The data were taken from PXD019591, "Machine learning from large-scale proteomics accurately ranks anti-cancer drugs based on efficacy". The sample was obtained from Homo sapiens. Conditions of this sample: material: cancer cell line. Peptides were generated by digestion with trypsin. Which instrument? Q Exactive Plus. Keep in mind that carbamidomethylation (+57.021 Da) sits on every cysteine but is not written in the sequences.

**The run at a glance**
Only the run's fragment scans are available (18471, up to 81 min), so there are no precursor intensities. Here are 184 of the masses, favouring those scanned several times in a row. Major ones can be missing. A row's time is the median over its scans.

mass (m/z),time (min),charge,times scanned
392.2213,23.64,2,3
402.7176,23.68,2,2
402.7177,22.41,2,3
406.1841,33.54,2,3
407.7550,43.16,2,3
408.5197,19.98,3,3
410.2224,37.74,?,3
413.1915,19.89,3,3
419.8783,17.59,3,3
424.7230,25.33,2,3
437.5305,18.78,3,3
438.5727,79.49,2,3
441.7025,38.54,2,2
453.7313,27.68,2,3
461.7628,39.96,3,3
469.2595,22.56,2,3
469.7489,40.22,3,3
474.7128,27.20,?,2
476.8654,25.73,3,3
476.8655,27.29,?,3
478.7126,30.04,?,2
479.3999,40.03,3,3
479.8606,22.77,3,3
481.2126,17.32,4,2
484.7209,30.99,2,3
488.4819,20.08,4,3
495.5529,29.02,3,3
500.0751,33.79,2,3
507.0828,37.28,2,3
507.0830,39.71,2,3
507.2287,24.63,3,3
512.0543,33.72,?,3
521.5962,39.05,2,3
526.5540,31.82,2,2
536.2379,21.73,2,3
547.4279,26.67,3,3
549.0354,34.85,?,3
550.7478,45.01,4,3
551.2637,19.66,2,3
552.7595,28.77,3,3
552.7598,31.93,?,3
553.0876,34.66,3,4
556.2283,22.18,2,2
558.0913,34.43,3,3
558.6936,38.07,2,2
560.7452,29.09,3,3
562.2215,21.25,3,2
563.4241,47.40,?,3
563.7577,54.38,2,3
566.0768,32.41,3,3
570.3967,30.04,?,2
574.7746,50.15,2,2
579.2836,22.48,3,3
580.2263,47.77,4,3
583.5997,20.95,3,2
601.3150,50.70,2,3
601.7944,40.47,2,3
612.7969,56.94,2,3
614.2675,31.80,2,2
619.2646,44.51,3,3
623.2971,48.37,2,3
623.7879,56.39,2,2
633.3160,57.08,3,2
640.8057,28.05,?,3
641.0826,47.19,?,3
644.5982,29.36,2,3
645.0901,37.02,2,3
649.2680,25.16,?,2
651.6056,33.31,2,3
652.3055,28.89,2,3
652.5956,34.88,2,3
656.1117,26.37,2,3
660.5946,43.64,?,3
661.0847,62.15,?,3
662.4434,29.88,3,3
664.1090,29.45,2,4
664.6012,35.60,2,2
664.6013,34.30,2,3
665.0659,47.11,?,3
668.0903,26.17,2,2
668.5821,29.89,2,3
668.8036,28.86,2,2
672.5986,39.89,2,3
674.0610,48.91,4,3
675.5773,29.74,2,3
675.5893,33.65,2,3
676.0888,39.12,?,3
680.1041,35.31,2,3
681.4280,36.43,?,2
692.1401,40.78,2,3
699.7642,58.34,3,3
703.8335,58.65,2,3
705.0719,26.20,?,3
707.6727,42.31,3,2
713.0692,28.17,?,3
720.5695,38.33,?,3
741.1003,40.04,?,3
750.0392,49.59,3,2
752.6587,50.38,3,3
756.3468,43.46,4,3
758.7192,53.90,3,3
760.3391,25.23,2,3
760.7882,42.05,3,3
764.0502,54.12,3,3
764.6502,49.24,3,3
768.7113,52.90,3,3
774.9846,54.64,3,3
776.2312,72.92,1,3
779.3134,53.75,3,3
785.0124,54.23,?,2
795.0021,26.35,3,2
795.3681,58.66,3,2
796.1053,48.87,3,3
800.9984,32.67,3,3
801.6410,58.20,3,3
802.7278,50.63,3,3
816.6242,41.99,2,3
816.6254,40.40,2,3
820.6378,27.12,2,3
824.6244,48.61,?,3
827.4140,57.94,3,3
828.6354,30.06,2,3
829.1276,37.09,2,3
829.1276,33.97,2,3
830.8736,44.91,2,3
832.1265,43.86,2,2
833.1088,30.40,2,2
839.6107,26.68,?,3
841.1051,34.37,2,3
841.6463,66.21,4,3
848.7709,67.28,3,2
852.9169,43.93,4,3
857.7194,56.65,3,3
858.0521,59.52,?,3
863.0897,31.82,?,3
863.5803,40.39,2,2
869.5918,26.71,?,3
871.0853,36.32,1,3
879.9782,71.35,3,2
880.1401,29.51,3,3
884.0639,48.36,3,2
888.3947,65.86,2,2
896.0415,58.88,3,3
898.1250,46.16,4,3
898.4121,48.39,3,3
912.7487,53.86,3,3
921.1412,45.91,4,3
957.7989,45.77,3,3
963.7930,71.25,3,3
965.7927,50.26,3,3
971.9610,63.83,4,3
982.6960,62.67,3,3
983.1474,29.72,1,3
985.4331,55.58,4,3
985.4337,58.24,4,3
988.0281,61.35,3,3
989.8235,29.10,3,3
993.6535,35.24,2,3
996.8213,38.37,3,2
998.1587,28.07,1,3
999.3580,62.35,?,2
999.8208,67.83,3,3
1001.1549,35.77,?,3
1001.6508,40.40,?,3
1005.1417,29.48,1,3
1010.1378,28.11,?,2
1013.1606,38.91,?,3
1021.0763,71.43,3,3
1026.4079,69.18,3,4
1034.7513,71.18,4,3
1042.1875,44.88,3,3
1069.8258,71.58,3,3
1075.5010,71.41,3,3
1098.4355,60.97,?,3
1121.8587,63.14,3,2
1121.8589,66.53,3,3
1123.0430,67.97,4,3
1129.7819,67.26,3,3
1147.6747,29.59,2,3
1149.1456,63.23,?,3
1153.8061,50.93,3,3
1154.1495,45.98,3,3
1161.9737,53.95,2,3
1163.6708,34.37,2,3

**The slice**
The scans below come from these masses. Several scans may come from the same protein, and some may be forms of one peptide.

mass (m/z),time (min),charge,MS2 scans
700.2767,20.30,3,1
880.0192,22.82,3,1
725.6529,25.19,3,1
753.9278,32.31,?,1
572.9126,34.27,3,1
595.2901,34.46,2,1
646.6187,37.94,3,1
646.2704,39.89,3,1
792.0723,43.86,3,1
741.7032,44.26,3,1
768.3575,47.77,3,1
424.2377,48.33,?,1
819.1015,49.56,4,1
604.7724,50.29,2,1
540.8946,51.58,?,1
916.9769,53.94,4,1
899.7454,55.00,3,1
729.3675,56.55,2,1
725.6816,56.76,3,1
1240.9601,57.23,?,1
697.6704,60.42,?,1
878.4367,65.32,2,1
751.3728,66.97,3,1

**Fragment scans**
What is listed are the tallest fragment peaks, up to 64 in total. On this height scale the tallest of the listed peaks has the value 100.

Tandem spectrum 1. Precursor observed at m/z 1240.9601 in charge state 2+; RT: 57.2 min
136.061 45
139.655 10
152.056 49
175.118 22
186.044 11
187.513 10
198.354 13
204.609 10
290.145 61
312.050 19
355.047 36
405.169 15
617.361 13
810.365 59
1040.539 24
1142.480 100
Peak assignments: [(175.118, "y1"), (290.145, "y2"), (405.169, "y3"), (810.365, "y6")]
Possible sequences: {"KNTFTAWS[+79.9663]DEES[+79.9663]DYEIDDR": 0.25, "KNTFT[+79.9663]AWS[+79.9663]DEESDYEIDDR": 0.10, "KNTFT[+79.9663]AWSDEES[+79.9663]DYEIDDR": 0.10, "KNT[+79.9663]FTAWS[+79.9663]DEESDYEIDDR": 0.05}
From: La-related protein 1 (LARP1, Q6PKG0), if the peptide is right

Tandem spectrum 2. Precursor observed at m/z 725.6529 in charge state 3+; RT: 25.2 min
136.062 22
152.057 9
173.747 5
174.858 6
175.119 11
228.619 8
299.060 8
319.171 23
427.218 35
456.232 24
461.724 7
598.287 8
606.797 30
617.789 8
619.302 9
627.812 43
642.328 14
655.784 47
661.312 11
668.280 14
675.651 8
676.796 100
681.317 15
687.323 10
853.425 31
Peak assignments: [(175.119, "y1"), (319.171, "y3"), (456.232, "y4"), (228.619, "y4^2"), (642.328, "y6"), (853.425, "y8"), (427.218, "y8^2"), (617.789, "y12-H3PO4^2"), (461.724, "b9-H2O^2"), (661.312, "b13-H3PO4^2")]
Possible sequences: {"ESLSTHTSPSQS[+79.9663]PNSVHGSR": 0.65, "ESLSTHTS[+79.9663]PSQSPNSVHGSR": 0.15, "ESLSTHTSPS[+79.9663]QSPNSVHGSR": 0.10}
From: Rabenosyn-5 (RBSN, Q9H1K0)

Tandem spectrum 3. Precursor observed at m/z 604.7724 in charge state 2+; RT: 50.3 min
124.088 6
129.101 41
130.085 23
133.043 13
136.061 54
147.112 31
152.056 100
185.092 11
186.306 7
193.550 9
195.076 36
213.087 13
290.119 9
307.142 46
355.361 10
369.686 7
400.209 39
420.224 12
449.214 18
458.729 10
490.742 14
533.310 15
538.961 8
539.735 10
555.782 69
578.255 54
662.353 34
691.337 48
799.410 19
Peak assignments: [(147.112, "y1"), (307.142, "y2"), (420.224, "y3"), (533.310, "y4"), (662.353, "y5"), (799.410, "y6"), (400.209, "y6^2"), (129.101, "y1-H2O"), (130.085, "y1-NH3"), (290.119, "y2-NH3"), (213.087, "b2-H3PO4"), (449.214, "b4-H3PO4"), (578.255, "b5-H3PO4"), (691.337, "b6-H3PO4"), (555.782, "parent-H3PO4^2"), (133.043, "C(cam) immonium")]
Possible sequences: {"[+42.0106]-S[+79.9663]TVHEILCK": 0.60, "[+42.0106]-ST[+79.9663]VHEILCK": 0.35}
From: Annexin A2 (ANXA2, P07355) (or a close relative)

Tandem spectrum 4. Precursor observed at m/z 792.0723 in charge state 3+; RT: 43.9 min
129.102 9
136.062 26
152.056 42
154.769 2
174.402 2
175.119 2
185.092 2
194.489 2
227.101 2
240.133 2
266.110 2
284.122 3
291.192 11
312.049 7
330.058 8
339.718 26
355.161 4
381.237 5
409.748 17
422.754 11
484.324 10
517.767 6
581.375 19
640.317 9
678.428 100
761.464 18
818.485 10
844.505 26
Peak assignments: [(175.119, "y1"), (484.324, "y4"), (581.375, "y5"), (291.192, "y5^2"), (678.428, "y6"), (339.718, "y6^2"), (761.464, "y7-H3PO4"), (381.237, "y7-H3PO4^2"), (284.122, "b3-H2O"), (355.161, "b4-H2O")]
Possible sequences: {"EATAQKPTGSVGSTVTT[+79.9663]PPPLVR": 0.55}
From: Transcriptional repressor p66-alpha (GATAD2A, Q86YP4), if the peptide is right

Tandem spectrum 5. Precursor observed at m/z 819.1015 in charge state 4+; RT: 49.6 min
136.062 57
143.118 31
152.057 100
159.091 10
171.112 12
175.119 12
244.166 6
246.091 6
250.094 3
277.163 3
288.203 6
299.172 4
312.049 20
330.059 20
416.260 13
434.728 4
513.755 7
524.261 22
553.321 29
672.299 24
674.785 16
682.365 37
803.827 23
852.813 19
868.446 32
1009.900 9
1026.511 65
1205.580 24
Peak assignments: [(175.119, "y1"), (288.203, "y2"), (416.260, "y3"), (553.321, "y4"), (277.163, "y4^2"), (682.365, "y5"), (868.446, "y6"), (434.728, "y6^2"), (1026.511, "y8"), (513.755, "y8^2"), (171.112, "b2"), (299.172, "b3"), (852.813, "b14^2"), (674.785, "b12-H3PO4^2"), (803.827, "b14-H3PO4^2"), (143.118, "a2"), (159.091, "W immonium")]
Possible sequences: {"AVQQHQHGYDS[+79.9663]DEEVDSELGTWEHQLR": 0.90}
From: SURP and G-patch domain-containing protein 1 (SUGP1, Q8IWZ8)

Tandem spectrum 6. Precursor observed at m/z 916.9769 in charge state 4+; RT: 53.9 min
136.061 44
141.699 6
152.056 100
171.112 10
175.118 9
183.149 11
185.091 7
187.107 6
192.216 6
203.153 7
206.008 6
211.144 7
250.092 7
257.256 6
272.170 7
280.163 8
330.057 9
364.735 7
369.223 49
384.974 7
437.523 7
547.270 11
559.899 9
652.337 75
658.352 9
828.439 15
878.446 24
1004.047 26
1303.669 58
Peak assignments: [(175.118, "y1"), (272.170, "y2"), (369.223, "y3"), (878.446, "y8"), (547.270, "y10^2"), (1303.669, "y12"), (652.337, "y12^2"), (171.112, "b2"), (183.149, "int PL-CO"), (185.091, "int SP"), (211.144, "int PL")]
Possible sequences: {"VAS[+79.9663]PLSPTSLTHTSRPPAALTPVPLSQGDLSHPPR": 0.20, "VASPLS[+79.9663]PTSLTHTSRPPAALTPVPLSQGDLSHPPR": 0.15, "VASPLSPTSLTHTSRPPAALT[+79.9663]PVPLSQGDLSHPPR": 0.10}
From: PHD finger protein 23 (PHF23, Q9BUL5), if the peptide is right

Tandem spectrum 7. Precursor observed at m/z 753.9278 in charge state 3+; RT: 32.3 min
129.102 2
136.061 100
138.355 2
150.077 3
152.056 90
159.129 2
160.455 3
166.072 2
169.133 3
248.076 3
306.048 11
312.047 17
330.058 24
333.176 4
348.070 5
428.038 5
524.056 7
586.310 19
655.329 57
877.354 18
Peak assignments: -
Possible sequences: no confident match

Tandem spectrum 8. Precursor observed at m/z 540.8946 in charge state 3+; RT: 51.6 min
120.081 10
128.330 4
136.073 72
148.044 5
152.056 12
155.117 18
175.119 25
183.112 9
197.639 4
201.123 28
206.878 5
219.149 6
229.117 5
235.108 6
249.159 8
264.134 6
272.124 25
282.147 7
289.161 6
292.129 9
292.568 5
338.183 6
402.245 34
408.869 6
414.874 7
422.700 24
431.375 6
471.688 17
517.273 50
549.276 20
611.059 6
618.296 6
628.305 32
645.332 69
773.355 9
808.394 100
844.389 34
Peak assignments: [(175.119, "y1"), (338.183, "y2"), (549.276, "y4"), (471.688, "y7^2"), (201.123, "b2"), (618.296, "y5-H3PO4"), (844.389, "y7-H3PO4"), (422.700, "y7-H3PO4^2"), (183.112, "b2-H2O")]
Possible sequences: {"SLPTT[+79.9663]VPES[+79.9663]PNYR": 0.60, "SLPT[+79.9663]TVPES[+79.9663]PNYR": 0.30, "S[+79.9663]LPTTVPES[+79.9663]PNYR": 0.10}
From: La-related protein 1 (LARP1, Q6PKG0)

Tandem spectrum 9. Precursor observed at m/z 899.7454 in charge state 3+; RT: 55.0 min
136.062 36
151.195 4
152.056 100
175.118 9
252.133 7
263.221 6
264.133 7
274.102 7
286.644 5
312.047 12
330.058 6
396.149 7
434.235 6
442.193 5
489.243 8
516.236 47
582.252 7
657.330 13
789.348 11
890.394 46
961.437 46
Peak assignments: [(175.118, "y1"), (516.236, "y4"), (789.348, "y6"), (890.394, "y7"), (961.437, "y8"), (274.102, "b3"), (582.252, "b7-H3PO4"), (434.235, "int PPAPA")]
Possible sequences: {"SADAS[+79.9663]PAPGSPPAPAPTALATCIPEDR": 0.45, "SADASPAPGS[+79.9663]PPAPAPTALATCIPEDR": 0.25, "SADASPAPGSPPAPAPT[+79.9663]ALATCIPEDR": 0.15}
From: Undifferentiated embryonic cell transcription factor 1 (UTF1, Q5T230)

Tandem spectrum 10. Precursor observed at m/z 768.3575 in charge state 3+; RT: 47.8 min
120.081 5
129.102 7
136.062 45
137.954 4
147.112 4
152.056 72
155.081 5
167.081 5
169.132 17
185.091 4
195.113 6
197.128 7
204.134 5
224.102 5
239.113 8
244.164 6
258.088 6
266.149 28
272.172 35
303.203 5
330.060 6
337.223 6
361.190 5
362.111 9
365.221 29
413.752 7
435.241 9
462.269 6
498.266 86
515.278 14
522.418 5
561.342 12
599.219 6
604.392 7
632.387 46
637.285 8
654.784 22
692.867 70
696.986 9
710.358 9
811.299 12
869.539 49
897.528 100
Peak assignments: [(272.172, "y2"), (498.266, "y4"), (710.358, "y6"), (561.342, "b5"), (632.387, "b6"), (365.221, "b7^2"), (413.752, "b8^2"), (897.528, "b9"), (654.784, "y12-H3PO4^2"), (604.392, "a6"), (869.539, "a9"), (195.113, "int PP"), (266.149, "int APP"), (362.111, "int PPS[+79.9663]")]
Possible sequences: {"RPPPLAPPAPPS[+79.9663]PAS[+79.9663]PDPEPR": 0.90}
From: Undifferentiated embryonic cell transcription factor 1 (UTF1, Q5T230)

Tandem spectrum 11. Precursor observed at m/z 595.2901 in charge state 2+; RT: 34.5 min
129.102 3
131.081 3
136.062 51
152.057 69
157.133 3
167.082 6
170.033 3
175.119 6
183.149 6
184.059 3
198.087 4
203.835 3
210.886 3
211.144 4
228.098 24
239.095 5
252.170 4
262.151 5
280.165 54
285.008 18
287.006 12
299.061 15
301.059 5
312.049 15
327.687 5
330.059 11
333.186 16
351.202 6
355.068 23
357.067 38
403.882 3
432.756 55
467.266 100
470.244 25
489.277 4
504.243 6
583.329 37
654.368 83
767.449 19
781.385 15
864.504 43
Peak assignments: [(175.119, "y1"), (262.151, "y2"), (333.186, "y3"), (470.244, "y4"), (583.329, "y5"), (654.368, "y6"), (327.687, "y6^2"), (767.449, "y7"), (864.504, "y8"), (432.756, "y8^2"), (467.266, "y9-H3PO4^2"), (228.098, "b3-H3PO4"), (131.081, "a2"), (183.149, "int PL-CO"), (211.144, "int PL")]
Possible sequences: {"SAS[+79.9663]PLALHASR": 0.98}
From: MICAL-like protein 1 (MICALL1, Q8N3F8)

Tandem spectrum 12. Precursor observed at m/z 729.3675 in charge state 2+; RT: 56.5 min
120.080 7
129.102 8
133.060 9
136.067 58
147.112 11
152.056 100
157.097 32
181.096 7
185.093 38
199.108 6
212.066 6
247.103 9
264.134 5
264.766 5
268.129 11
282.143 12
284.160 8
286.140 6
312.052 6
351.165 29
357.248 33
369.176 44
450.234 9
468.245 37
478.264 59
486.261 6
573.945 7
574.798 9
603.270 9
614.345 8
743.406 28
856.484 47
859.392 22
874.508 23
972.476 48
Peak assignments: [(147.112, "y1"), (357.248, "y3"), (859.392, "y7"), (972.476, "y8"), (185.093, "b2"), (286.140, "b3"), (129.102, "y1-H2O"), (614.345, "y6-H3PO4"), (874.508, "y8-H3PO4"), (268.129, "b3-H2O"), (369.176, "b4-H2O"), (468.245, "b5-H2O"), (157.097, "a2"), (181.096, "int PT-H2O"), (199.108, "int PT"), (120.080, "F immonium")]
Possible sequences: {"SPTTVLFTSS[+79.9663]PIK": 0.55, "SPTTVLFT[+79.9663]SSPIK": 0.20, "SPTTVLFTS[+79.9663]SPIK": 0.20}
From: DNA-binding protein RFX7 (RFX7, Q2KHR2)

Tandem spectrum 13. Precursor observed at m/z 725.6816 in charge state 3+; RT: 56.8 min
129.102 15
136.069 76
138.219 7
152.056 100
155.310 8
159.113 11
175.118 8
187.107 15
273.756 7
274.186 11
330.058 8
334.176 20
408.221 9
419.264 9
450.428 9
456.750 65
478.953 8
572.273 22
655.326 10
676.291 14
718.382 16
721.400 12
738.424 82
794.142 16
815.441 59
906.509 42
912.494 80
Peak assignments: [(175.118, "y1"), (274.186, "y2"), (718.382, "y6"), (815.441, "y7"), (408.221, "y7^2"), (912.494, "y8"), (456.750, "y8^2"), (187.107, "b2"), (159.113, "a2")]
Possible sequences: {"SVATGPMT[+79.9663]PQAAAPPAFPEVR": 0.65, "SVAT[+79.9663]GPMTPQAAAPPAFPEVR": 0.20}
From: G protein-regulated inducer of neurite outgrowth 1 (GPRIN1, Q7Z2K8)

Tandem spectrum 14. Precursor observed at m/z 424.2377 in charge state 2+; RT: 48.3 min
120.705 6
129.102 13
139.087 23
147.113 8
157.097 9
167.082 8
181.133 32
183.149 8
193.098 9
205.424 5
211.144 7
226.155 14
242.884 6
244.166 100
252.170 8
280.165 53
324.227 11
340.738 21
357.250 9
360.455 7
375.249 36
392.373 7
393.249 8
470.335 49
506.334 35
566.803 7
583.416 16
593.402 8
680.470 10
Peak assignments: [(147.113, "y1"), (244.166, "y2"), (357.250, "y3"), (470.335, "y4"), (583.416, "y5"), (680.470, "y6"), (340.738, "y6^2"), (129.102, "y1-H2O"), (226.155, "y2-H2O"), (167.082, "b2-H3PO4"), (280.165, "b3-H3PO4"), (393.249, "b4-H3PO4"), (506.334, "b5-H3PO4"), (375.249, "parent-H3PO4^2"), (183.149, "int PI-CO"), (211.144, "int PI"), (324.227, "int PIL")]
Possible sequences: {"S[+79.9663]PILLPK": 0.99}
From: Protein bicaudal D homolog 2 (BICD2, Q8TD16)

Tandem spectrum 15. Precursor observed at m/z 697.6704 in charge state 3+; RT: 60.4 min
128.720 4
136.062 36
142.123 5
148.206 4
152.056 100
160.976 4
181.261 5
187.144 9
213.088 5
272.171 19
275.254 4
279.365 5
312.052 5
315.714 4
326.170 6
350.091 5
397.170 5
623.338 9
Peak assignments: [(272.171, "y2"), (326.170, "y5^2")]
Possible sequences: {"[+42.0106]-MEPSPAAGGLETTRLVS[+79.9663]PR": 0.35, "[+42.0106]-MEPS[+79.9663]PAAGGLETTRLVSPR": 0.15}
From: Probable proton-coupled zinc antiporter SLC30A3 (SLC30A3, Q99726), if the peptide is right

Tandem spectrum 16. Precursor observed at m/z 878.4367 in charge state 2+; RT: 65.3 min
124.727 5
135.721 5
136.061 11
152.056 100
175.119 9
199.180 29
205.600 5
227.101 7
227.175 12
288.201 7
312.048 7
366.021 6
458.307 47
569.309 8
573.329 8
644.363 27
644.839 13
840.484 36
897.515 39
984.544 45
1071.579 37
Peak assignments: [(175.119, "y1"), (288.201, "y2"), (458.307, "y4"), (573.329, "y5"), (644.363, "y6"), (840.484, "y8"), (897.515, "y9"), (984.544, "y10"), (1071.579, "y11"), (227.175, "b2"), (644.839, "y13-NH3^2"), (199.180, "a2")]
Possible sequences: {"LLGS[+79.9663]SFSSGPVADGIIR": 0.55, "LLGSS[+79.9663]FSSGPVADGIIR": 0.40}
From: Protein sprouty homolog 2 (SPRY2, O43597)

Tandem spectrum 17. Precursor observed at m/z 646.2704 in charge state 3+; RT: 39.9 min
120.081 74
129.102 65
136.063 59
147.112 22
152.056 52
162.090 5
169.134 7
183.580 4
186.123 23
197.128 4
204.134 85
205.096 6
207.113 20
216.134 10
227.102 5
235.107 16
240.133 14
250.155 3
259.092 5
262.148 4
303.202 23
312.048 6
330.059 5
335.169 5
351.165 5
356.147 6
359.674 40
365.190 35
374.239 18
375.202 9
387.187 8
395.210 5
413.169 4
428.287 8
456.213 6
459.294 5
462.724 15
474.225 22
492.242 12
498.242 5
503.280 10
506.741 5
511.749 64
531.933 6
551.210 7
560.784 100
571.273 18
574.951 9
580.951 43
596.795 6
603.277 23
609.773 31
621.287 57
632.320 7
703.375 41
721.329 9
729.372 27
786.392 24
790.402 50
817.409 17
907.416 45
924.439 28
Peak assignments: [(147.112, "y1"), (204.134, "y2"), (303.202, "y3"), (374.239, "y4"), (503.280, "y5"), (632.320, "y6"), (729.372, "y7"), (365.190, "y7^2"), (786.392, "y8"), (235.107, "b2"), (492.242, "b4"), (621.287, "b5"), (359.674, "b6^2"), (817.409, "b7"), (129.102, "y1-H2O"), (186.123, "y2-H2O"), (609.773, "y12-H3PO4^2"), (603.277, "b5-H2O"), (351.165, "b6-NH3^2"), (207.113, "a2"), (169.134, "int PV-CO"), (197.128, "int PV"), (216.134, "int SK"), (227.102, "int EP"), (259.092, "int EE"), (387.187, "int KEE"), (120.081, "F immonium")]
Possible sequences: {"FSKEEPVS[+79.9663]S[+79.9663]GPEEAVGK": 0.99}
From: Nucleolar protein 56 (NOP56, O00567)

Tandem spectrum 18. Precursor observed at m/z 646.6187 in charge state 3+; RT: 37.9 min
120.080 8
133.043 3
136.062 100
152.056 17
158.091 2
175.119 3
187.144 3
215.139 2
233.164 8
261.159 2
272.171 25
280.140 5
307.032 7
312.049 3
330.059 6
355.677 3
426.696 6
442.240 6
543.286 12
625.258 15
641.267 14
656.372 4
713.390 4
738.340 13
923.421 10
Peak assignments: [(175.119, "y1"), (272.171, "y2"), (641.267, "y5"), (280.140, "b3"), (625.258, "b6"), (738.340, "b7"), (426.696, "b8^2"), (923.421, "b9"), (158.091, "y1-NH3"), (442.240, "y4-H3PO4"), (543.286, "y5-H3PO4"), (656.372, "y6-H3PO4"), (187.144, "int TL-CO"), (215.139, "int TL"), (133.043, "C(cam) immonium")]
Possible sequences: {"AAHTEDINACTLTTS[+79.9663]PR": 0.95}
From: RAF proto-oncogene serine/threonine-protein kinase (RAF1, P04049)

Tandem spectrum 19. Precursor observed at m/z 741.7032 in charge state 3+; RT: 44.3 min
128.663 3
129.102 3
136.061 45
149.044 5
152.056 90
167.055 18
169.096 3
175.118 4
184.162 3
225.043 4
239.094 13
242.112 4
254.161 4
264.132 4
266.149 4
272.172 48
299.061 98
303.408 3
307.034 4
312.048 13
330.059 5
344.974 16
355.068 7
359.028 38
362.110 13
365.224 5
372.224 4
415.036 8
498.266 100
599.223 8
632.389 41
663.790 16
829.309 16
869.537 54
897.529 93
Compared with scan 10, the neutral mass is about 79.96 Da lighter. Recurring here: scan 10's b6, b7^2, b9, y2 and y4.
Peak assignments: [(175.118, "y1"), (272.172, "y2"), (498.266, "y4"), (663.790, "y12^2"), (254.161, "b2"), (632.389, "b6"), (365.224, "b7^2"), (897.529, "b9"), (869.537, "a9"), (266.149, "int APP")]
Possible sequences: {"RPPPLAPPAPPSPAS[+79.9663]PDPEPR": 0.75, "RPPPLAPPAPPS[+79.9663]PASPDPEPR": 0.15}
From: Undifferentiated embryonic cell transcription factor 1 (UTF1, Q5T230)

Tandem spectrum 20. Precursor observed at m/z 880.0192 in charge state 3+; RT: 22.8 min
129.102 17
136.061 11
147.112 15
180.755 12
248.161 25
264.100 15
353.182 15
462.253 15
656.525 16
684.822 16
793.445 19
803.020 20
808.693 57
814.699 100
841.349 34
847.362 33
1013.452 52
Peak assignments: [(147.112, "y1"), (248.161, "y2"), (462.253, "y4"), (841.349, "b7"), (129.102, "y1-H2O"), (684.822, "y12-H3PO4^2"), (847.362, "parent-H3PO4^3")]
Possible sequences: {"ETS[+79.9663]VSKEDTDHEEKAS[+79.9663]NEDVTK": 0.15, "ETSVS[+79.9663]KEDTDHEEKAS[+79.9663]NEDVTK": 0.15, "ET[+79.9663]SVSKEDTDHEEKAS[+79.9663]NEDVTK": 0.10}
From: PC4 and SFRS1-interacting protein (PSIP1, O75475), if the peptide is right

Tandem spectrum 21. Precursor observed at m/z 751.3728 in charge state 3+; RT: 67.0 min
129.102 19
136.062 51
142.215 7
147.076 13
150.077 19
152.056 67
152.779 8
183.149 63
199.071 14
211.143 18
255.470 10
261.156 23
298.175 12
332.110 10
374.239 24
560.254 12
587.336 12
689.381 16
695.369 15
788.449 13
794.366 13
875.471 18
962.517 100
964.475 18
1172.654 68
Peak assignments: [(261.156, "y2"), (374.239, "y3"), (689.381, "y6"), (788.449, "y7"), (962.517, "y9"), (1172.654, "y11"), (129.102, "y1-H2O"), (695.369, "b8-H3PO4"), (183.149, "int PL-CO"), (211.143, "int PL"), (298.175, "int PLS")]
Possible sequences: {"VAS[+79.9663]PGSTIDTAPLSSVDSLINK": 0.55, "VASPGS[+79.9663]TIDTAPLSSVDSLINK": 0.15, "VASPGST[+79.9663]IDTAPLSSVDSLINK": 0.10, "VASPGSTIDT[+79.9663]APLSSVDSLINK": 0.05}
From: Cingulin (CGN, Q9P2M7)

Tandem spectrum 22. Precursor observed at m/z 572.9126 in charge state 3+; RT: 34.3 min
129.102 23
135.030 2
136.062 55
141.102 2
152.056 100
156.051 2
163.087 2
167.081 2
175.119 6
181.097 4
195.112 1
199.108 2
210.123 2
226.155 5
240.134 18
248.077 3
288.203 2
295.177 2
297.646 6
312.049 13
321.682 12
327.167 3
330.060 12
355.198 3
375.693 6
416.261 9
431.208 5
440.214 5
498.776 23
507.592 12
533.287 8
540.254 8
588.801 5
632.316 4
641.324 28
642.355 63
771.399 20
Peak assignments: [(175.119, "y1"), (288.203, "y2"), (416.261, "y3"), (642.355, "y5"), (321.682, "y5^2"), (771.399, "y6"), (498.776, "y8^2"), (533.287, "y9-H3PO4^2"), (641.324, "y11-H3PO4^2"), (240.134, "b2-H3PO4"), (327.167, "b3-H3PO4"), (540.254, "parent-H3PO4^3"), (226.155, "int PK"), (355.198, "int PKE")]
Possible sequences: {"[+42.0106]-S[+79.9663]KSES[+79.9663]PKEPEQLR": 0.95}
From: Heterogeneous nuclear ribonucleoprotein A1 (HNRNPA1, P09651) (or a close relative)

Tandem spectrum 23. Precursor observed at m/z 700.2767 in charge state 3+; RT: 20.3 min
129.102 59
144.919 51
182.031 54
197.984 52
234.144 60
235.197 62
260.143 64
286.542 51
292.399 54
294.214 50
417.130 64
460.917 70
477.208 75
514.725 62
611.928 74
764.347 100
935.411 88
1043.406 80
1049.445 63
Peak assignments: [(234.144, "y2"), (764.347, "y7"), (935.411, "y9"), (1049.445, "y11"), (477.208, "b5"), (129.102, "y1-H2O")]
Possible sequences: {"KM[+15.9949]SGGS[+79.9663]TMSSGGGNTNNSNSK": 0.25, "KM[+15.9949]SGGST[+79.9663]MSSGGGNTNNSNSK": 0.20, "KMSGGS[+79.9663]TM[+15.9949]SSGGGNTNNSNSK": 0.15, "KM[+15.9949]SGGSTMS[+79.9663]SGGGNTNNSNSK": 0.15}
From: LIM domain-binding protein 1 (LDB1, Q86U70), if the peptide is right

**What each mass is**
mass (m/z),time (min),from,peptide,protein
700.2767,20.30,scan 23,KM[+15.9949]SGGS[+79.9663]TMSSGGGNTNNSNSK (only a guess),"LDB1, if the peptide is right"
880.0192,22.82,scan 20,ETS[+79.9663]VSKEDTDHEEKAS[+79.9663]NEDVTK (only a guess),"PSIP1, if the peptide is right"
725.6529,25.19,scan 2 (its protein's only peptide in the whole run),ESLSTHTSPSQS[+79.9663]PNSVHGSR (site uncertain),RBSN (rests on one peptide)
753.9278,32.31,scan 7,unknown,-
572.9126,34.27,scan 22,[+42.0106]-S[+79.9663]KSES[+79.9663]PKEPEQLR,HNRNPA1 (or a close relative)
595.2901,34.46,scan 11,SAS[+79.9663]PLALHASR,MICALL1
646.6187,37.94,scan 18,AAHTEDINACTLTTS[+79.9663]PR,RAF1
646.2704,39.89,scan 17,FSKEEPVS[+79.9663]S[+79.9663]GPEEAVGK,NOP56
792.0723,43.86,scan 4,EATAQKPTGSVGSTVTT[+79.9663]PPPLVR (uncertain),"GATAD2A, if the peptide is right"
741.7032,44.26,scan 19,RPPPLAPPAPPSPAS[+79.9663]PDPEPR (site uncertain),UTF1
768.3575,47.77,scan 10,RPPPLAPPAPPS[+79.9663]PAS[+79.9663]PDPEPR,UTF1
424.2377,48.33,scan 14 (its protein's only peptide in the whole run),S[+79.9663]PILLPK,BICD2 (rests on one peptide)
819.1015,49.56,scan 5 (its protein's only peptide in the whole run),AVQQHQHGYDS[+79.9663]DEEVDSELGTWEHQLR,SUGP1 (rests on one peptide)
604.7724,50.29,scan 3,[+42.0106]-S[+79.9663]TVHEILCK (site uncertain),ANXA2 (or a close relative)
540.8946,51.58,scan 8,SLPTT[+79.9663]VPES[+79.9663]PNYR (site uncertain),LARP1
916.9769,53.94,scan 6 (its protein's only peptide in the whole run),VAS[+79.9663]PLSPTSLTHTSRPPAALTPVPLSQGDLSHPPR (only a guess),"PHF23, if the peptide is right (rests on one peptide)"
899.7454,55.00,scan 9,SADAS[+79.9663]PAPGSPPAPAPTALATCIPEDR (site uncertain),UTF1
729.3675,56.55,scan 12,SPTTVLFTSS[+79.9663]PIK (site uncertain),RFX7
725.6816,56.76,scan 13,SVATGPMT[+79.9663]PQAAAPPAFPEVR (site uncertain),GPRIN1
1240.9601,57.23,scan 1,KNTFTAWS[+79.9663]DEES[+79.9663]DYEIDDR (only a guess),"LARP1, if the peptide is right"
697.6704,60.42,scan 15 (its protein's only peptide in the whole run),[+42.0106]-MEPSPAAGGLETTRLVS[+79.9663]PR (only a guess),"SLC30A3, if the peptide is right (rests on one peptide)"
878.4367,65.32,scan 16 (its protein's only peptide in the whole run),LLGS[+79.9663]SFSSGPVADGIIR (site uncertain),SPRY2 (rests on one peptide)
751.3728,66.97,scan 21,VAS[+79.9663]PGSTIDTAPLSSVDSLINK (site uncertain),CGN

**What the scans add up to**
- Scans 9, 10 and 19: 2 peptides of Undifferentiated embryonic cell transcription factor 1 (UTF1, Q5T230). These scans cover residues 7-27 and 211-237 of its 341 residues.